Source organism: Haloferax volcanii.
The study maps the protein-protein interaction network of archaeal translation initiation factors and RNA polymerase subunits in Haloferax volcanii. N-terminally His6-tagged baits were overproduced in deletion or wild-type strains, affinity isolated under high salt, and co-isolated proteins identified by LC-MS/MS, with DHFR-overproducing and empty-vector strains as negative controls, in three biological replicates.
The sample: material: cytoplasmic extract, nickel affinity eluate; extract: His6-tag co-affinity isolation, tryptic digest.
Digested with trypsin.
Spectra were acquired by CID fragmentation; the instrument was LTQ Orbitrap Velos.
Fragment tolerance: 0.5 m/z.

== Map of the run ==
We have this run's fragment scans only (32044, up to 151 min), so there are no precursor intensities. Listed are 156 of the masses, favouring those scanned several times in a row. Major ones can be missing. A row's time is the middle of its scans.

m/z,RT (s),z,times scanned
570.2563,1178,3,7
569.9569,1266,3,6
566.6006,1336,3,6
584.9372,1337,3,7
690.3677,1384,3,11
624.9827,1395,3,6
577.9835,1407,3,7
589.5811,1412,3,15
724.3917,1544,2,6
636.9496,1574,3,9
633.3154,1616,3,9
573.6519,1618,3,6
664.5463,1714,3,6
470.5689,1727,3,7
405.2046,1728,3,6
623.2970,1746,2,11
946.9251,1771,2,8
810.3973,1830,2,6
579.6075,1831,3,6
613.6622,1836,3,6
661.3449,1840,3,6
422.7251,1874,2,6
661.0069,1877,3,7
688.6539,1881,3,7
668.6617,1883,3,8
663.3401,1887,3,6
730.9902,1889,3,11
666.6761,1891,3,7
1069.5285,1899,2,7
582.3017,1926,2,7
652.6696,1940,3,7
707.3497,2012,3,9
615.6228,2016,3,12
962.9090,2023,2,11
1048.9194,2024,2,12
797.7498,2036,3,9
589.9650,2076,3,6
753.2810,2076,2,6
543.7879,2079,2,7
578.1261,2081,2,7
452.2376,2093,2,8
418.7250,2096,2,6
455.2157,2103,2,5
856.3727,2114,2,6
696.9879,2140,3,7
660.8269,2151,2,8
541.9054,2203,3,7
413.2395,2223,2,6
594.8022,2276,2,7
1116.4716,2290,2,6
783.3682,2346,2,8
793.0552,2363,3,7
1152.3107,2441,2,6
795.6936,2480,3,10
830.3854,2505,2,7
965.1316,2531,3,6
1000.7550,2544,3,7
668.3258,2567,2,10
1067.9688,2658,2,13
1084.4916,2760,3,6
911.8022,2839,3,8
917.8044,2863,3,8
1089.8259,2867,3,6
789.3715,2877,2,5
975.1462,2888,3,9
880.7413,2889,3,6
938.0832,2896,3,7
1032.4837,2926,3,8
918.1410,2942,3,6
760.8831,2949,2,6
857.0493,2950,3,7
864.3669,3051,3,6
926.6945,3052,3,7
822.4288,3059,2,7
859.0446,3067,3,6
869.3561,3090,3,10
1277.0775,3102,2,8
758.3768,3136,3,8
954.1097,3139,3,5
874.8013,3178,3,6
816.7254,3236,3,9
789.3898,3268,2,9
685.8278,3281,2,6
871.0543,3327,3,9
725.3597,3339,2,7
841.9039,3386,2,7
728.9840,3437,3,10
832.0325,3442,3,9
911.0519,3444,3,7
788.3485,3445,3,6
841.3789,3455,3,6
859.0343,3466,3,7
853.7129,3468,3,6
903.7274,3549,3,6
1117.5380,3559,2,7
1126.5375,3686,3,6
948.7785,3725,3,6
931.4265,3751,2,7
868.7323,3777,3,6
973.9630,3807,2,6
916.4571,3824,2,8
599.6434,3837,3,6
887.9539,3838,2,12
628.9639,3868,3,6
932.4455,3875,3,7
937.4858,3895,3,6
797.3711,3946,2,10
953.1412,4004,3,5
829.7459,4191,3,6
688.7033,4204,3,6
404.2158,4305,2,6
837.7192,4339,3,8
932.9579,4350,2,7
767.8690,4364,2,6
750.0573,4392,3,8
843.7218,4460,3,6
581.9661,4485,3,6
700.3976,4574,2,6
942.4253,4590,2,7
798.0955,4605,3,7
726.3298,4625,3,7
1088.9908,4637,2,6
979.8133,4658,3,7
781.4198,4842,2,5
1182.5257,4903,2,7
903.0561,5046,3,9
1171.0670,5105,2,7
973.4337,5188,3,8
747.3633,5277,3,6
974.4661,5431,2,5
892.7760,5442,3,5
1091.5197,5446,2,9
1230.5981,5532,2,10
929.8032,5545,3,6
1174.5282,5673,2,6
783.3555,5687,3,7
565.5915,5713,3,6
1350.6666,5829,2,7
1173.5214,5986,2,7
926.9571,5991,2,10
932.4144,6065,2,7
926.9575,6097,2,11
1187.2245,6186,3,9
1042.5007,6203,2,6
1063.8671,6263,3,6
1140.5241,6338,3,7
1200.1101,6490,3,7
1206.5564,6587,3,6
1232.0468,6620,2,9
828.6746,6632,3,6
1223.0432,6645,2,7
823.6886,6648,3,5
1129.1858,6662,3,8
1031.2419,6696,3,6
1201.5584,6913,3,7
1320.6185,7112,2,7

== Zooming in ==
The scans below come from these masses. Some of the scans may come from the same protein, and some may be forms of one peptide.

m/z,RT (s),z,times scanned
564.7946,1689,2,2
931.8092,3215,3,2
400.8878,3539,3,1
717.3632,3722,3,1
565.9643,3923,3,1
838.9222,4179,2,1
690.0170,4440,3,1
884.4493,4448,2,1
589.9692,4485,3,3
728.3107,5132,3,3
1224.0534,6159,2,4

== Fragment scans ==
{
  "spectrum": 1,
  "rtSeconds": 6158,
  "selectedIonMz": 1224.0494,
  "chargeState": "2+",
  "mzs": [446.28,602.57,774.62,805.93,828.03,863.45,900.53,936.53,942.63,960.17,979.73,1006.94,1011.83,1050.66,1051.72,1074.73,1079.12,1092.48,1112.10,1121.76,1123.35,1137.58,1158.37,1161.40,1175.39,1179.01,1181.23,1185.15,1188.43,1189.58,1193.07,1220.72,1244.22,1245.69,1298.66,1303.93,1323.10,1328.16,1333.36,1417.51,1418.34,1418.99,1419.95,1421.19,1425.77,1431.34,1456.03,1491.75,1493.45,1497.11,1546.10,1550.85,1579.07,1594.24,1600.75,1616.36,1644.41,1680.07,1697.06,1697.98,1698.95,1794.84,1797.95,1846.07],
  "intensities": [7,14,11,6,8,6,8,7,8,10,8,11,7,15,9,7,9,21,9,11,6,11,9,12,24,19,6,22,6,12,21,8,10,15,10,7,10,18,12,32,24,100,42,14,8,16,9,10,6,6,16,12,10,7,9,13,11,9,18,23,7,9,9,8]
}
Interpreted peaks: no ion series assigned
Peptide: unidentified

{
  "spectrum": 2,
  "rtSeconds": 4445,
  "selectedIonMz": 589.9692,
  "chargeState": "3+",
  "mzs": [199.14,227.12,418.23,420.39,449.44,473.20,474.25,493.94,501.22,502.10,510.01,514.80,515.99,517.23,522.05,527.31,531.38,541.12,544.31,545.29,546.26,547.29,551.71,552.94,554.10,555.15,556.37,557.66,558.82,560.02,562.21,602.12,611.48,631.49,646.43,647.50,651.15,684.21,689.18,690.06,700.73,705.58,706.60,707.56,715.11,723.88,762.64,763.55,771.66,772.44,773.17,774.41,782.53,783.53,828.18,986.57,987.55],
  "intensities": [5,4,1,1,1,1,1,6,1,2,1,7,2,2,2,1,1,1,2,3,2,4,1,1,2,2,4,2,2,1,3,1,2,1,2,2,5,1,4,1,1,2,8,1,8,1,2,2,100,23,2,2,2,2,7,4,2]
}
Interpreted peaks:
199.14	a2
227.12	b2
493.94	y8^2+
514.80	y13^3+
547.29	y4
562.21	b10^2+
611.48	b11^2+
646.43	y5
651.15	y11^2+
715.11	y12^2+
771.66	y13^2+
782.53	b7
783.53	b7 isotope
828.18	y14^2+
986.57	y8
987.55	y8 isotope
Peptide: IIIQKADPDQVEHDF
ID confidence: 99%

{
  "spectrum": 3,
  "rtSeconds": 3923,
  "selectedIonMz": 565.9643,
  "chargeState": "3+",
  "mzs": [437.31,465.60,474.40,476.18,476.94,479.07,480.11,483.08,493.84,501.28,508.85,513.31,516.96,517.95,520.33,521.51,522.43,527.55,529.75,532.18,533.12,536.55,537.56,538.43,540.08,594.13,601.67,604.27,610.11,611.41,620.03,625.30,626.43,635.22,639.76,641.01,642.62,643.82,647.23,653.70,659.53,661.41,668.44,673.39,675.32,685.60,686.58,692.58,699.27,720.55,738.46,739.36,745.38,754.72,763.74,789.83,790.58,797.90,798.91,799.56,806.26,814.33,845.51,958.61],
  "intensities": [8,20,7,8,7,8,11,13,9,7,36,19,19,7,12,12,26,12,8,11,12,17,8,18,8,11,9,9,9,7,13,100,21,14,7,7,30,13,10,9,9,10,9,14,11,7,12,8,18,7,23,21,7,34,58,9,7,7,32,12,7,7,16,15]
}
Interpreted peaks:
480.11	b9^2+
527.55	y9^2+ or b10-H2O^2+
536.55	b10^2+
538.43	y4
625.30	y5
635.22	y11^2+
661.41	b12^2+
720.55	y6-H2O
738.46	y6
754.72	y13-H2O^2+
763.74	y13^2+
798.91	y14^2+
845.51	b8
958.61	b9
Peptide: VAEQKSSDLLSYDLK
ID confidence: 99%

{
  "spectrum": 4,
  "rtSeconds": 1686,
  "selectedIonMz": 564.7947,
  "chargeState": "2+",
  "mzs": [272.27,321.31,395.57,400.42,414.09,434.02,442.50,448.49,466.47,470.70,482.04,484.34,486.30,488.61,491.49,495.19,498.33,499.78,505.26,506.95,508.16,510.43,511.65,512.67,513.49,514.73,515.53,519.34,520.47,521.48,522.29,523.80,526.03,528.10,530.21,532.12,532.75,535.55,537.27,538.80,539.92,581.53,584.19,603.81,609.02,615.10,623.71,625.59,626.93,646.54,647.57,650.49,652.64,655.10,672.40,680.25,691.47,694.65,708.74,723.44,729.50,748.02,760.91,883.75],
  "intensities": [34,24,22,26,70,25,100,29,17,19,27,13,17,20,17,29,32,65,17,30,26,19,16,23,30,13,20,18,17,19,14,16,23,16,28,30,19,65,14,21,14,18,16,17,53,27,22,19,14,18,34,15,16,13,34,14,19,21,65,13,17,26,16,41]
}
Interpreted peaks:
272.27	y2
400.42	y3
414.09	y7^2+
442.50	y8^2+
513.49	y4
729.50	y6
883.75	y8
Peptide: MNGPSELKPR
ID confidence: 99%

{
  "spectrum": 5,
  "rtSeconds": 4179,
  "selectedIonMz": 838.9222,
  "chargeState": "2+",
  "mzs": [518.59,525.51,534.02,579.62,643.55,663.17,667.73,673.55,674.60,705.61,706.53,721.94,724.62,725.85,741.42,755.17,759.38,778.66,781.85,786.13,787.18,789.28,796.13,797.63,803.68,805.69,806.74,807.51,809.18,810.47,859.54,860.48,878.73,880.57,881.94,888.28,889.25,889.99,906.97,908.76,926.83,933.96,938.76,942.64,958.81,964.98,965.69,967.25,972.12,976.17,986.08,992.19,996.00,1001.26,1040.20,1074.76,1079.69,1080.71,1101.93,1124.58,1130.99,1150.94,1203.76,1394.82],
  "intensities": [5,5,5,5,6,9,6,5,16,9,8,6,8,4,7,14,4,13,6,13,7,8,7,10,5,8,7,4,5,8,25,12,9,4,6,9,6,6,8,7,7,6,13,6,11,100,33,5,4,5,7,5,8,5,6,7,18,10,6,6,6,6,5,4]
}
Interpreted peaks:
643.55	y5
859.54	y7
860.48	y7 isotope
888.28	b9-NH3
1079.69	y9
1080.71	y9 isotope
Peptide: AVIENAGYSEAFIHR
ID confidence: 90%

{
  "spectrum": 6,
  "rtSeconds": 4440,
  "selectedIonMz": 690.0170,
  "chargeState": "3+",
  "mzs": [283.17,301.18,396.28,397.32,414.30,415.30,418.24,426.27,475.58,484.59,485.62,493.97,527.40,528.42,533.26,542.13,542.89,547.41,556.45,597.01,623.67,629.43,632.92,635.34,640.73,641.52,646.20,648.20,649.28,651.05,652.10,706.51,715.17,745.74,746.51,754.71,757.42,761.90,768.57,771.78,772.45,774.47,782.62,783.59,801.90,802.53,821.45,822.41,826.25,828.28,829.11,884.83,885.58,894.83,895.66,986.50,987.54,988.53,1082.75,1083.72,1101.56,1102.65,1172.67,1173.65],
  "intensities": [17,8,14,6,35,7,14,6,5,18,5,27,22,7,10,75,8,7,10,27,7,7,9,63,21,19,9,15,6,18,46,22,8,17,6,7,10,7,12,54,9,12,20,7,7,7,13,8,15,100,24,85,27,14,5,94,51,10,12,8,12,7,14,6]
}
Against scan 2, the neutral mass is about 300.14 Da heavier. Recurring here: scan 2's y4, y5, y8, y8^2+, y11^2+, y12^2+, y13^2+ and y14^2+. Shifted by that mass: that scan's b2 to 527.40 (b5 here), b7 to 1082.75 (b10 here).
Interpreted peaks:
283.17	b3-H2O
301.18	b3
396.28	b4-H2O
414.30	b4
415.30	b4 isotope
418.24	y3
484.59	b9^2+
493.97	y8^2+
527.40	b5
528.42	b5 isotope
542.13	b10^2+
547.41	y4
597.01	b16^3+
632.92	y16^3+
635.34	b17^3+
646.20	y5
648.20	b12^2+
651.05	y11^2+
652.10	y17^3+
715.17	y12^2+
757.42	y6-NH3
768.57	b7
771.78	y13^2+
774.47	y6
826.25	b15^2+
828.28	y14^2+
884.83	y15^2+
894.83	b16^2+
986.50	y8
987.54	y8 isotope
1082.75	b10
1083.72	b10 isotope
1101.56	y9
1102.65	y9 isotope
1172.67	y10
1173.65	y10 isotope
Peptide: DGKIIIQKADPDQVEHDF
ID confidence: 99%

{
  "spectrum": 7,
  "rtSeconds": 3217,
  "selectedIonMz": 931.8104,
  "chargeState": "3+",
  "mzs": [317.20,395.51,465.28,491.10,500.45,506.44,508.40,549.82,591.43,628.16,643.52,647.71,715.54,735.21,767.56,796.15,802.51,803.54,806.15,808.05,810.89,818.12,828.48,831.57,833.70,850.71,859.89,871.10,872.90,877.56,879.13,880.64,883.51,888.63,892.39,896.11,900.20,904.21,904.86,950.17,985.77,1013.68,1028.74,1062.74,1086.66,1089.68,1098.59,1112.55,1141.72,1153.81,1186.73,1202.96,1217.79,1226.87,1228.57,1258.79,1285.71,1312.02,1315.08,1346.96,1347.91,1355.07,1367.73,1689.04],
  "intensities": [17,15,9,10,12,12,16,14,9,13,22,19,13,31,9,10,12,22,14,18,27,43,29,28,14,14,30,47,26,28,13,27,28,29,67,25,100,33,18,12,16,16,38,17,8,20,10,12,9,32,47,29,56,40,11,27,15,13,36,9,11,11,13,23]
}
Interpreted peaks: no ion series assigned
Peptide: no confident match

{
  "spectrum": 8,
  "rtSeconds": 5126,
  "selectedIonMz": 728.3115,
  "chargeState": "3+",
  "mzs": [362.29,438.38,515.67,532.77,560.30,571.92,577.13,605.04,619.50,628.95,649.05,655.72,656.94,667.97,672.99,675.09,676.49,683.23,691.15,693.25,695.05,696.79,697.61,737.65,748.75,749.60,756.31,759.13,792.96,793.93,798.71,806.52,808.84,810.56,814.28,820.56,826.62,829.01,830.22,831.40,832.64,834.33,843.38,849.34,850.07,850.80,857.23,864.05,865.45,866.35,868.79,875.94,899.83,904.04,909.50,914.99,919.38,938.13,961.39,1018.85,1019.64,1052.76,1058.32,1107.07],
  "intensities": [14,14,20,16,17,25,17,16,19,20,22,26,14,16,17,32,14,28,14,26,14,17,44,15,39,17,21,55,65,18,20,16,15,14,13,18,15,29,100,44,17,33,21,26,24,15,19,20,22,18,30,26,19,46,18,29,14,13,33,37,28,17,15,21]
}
Interpreted peaks:
691.15	b12^2+
748.75	b13^2+
830.22	b14^2+
904.04	y15^2+
961.39	b16^2+
1018.85	b17^2+
Peptide: TFKQRIDGGDFDDYFDDE
ID confidence: 35%
Lower-ranked matches: something else, probability 65%

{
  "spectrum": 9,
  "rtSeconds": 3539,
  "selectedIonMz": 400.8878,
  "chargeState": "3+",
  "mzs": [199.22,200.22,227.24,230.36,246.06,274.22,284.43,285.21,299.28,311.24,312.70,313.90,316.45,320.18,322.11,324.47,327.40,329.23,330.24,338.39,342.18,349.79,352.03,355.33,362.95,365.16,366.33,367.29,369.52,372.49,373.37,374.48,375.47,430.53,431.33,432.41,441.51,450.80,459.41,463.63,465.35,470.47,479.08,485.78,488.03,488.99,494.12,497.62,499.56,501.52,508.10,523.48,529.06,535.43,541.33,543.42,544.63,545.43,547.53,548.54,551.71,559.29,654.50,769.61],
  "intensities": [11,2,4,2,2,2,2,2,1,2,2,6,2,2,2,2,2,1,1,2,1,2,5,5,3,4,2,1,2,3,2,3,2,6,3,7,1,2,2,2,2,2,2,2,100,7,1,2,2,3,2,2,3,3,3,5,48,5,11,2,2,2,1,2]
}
Interpreted peaks:
199.22	a2
227.24	b2
430.53	y7^2+
432.41	y3
488.03	y8^2+
544.63	y9^2+
547.53	y4
548.54	y4 isotope
Peptide: LLDRGVDWAR
ID confidence: 99%

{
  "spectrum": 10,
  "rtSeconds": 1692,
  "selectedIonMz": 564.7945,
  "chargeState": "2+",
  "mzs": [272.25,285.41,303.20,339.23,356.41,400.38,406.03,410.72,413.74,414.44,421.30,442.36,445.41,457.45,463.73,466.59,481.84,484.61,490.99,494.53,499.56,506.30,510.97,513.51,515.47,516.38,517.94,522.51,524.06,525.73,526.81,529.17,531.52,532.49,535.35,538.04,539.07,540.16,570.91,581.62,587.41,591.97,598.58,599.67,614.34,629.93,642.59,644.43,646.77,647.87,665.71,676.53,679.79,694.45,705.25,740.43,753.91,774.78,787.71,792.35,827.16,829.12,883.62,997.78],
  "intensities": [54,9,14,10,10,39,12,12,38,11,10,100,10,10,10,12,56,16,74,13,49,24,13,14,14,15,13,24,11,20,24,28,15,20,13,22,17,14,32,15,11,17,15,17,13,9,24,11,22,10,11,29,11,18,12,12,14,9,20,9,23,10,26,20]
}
Same precursor as scan 4 and at about the same time. Recurring here: scan 4's y2, y4, y7^2+, y8 and y8^2+.
Interpreted peaks:
272.25	y2
303.20	b3
400.38	y3 or b4
413.74	y7^2+
442.36	y8^2+
499.56	y9^2+
513.51	y4
642.59	y5
883.62	y8
997.78	y9
Peptide: MNGPSELKPR
ID confidence: 99%

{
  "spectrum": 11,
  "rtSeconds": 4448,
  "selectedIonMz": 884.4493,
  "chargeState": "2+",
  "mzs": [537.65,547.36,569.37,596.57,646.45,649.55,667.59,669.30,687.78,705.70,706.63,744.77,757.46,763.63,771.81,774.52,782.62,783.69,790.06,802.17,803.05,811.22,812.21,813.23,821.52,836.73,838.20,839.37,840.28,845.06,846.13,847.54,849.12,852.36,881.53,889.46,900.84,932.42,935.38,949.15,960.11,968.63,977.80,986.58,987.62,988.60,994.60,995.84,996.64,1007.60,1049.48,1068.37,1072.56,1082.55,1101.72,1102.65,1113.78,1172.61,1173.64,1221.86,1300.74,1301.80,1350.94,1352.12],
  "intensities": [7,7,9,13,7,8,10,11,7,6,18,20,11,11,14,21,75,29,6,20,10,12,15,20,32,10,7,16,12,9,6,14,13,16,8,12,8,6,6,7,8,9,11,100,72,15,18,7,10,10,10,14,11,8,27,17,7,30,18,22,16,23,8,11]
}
The same neutral mass as scan 2, at another charge and at about the same time. Shared peaks include that scan's b7, y4, y5 and y8.
Interpreted peaks:
547.36	y4
596.57	b5
646.45	y5
649.55	b6-H2O
667.59	b6
757.46	y6-NH3
774.52	y6
782.62	b7
783.69	b7 isotope
889.46	y7
986.58	y8
987.62	y8 isotope
994.60	b9
1101.72	y9
1102.65	y9 isotope
1172.61	y10
1173.64	y10 isotope
1221.86	b11
1300.74	y11
1350.94	b12
Peptide: IIIQKADPDQVEHDF
ID confidence: 99%

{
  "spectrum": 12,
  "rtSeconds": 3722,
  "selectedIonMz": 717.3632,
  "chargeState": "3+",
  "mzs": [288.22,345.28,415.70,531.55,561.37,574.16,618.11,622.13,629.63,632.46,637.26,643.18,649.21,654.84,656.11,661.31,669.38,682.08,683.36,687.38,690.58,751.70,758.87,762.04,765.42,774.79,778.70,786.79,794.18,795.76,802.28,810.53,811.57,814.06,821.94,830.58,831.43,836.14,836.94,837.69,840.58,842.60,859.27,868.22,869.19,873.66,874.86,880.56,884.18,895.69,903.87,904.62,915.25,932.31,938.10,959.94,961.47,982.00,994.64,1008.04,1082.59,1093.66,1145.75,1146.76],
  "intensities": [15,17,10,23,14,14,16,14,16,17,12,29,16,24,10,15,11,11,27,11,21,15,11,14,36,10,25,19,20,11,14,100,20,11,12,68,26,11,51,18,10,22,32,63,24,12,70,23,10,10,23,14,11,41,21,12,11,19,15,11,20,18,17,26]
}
Interpreted peaks:
288.22	b3
345.28	y3
561.37	y5
632.46	y6
661.31	b6-NH3 or b11^2+
795.76	b14^2+
810.53	y14^2+
830.58	y8
831.43	y8 isotope
836.94	b15-H2O^2+
868.22	y15^2+
932.31	y16^2+
959.94	b17^2+
Peptide: TSVKDFRVEEEPTATDLGR
ID confidence: 99%

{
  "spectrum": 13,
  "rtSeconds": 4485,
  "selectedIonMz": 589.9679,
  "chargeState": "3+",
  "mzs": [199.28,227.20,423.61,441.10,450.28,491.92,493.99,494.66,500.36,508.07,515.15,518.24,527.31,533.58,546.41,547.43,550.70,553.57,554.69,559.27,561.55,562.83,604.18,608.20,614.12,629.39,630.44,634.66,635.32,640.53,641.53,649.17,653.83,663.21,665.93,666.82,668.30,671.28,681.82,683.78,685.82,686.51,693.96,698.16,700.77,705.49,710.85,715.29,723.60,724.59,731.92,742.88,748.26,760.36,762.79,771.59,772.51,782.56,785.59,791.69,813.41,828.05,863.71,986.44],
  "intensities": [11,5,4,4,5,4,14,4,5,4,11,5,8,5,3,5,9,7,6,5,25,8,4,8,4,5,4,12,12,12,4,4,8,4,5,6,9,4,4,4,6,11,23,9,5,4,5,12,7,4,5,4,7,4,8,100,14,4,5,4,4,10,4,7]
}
The same precursor as scan 2. The peaks in common include that scan's b2, b7, y8, y8^2+, y12^2+, y13^2+ and y14^2+.
Interpreted peaks:
199.28	a2
227.20	b2
450.28	b4-H2O
493.99	y8^2+
715.29	y12^2+
771.59	y13^2+
782.56	b7
828.05	y14^2+
986.44	y8
Peptide: IIIQKADPDQVEHDF
ID confidence: 90%

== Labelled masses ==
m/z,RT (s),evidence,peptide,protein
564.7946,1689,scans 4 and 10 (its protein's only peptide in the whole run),MNGPSELKPR,Tyrosine-type recombinase/integrase (A0A558G9V3) (rests on one peptide)
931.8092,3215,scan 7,no label,-
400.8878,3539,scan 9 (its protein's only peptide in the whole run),LLDRGVDWAR,GNAT family N-acetyltransferase (A0A8T5BYV3) (rests on one peptide)
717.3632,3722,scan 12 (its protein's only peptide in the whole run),TSVKDFRVEEEPTATDLGR,purC (rests on one peptide)
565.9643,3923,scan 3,VAEQKSSDLLSYDLK,rpl11
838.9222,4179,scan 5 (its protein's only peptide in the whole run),AVIENAGYSEAFIHR,Aminopeptidase P family protein (A0A8T5C6N4) (rests on one peptide)
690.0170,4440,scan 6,DGKIIIQKADPDQVEHDF,AbrB/MazE/SpoVT family DNA-binding domain-containing protein (A0A558G8K2)
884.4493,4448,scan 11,IIIQKADPDQVEHDF,AbrB/MazE/SpoVT family DNA-binding domain-containing protein (A0A558G8K2)
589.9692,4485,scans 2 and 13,IIIQKADPDQVEHDF,AbrB/MazE/SpoVT family DNA-binding domain-containing protein (A0A558G8K2)
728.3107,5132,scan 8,TFKQRIDGGDFDDYFDDE (only a guess),"rpl11, if the peptide is right"
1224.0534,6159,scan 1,no label,-

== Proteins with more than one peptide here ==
- Scans 2, 6, 11 and 13: 2 peptides of AbrB/MazE/SpoVT family DNA-binding domain-containing protein (FQA18_13880, A0A558G8K2). These scans cover residues 48-65 of its 65 residues.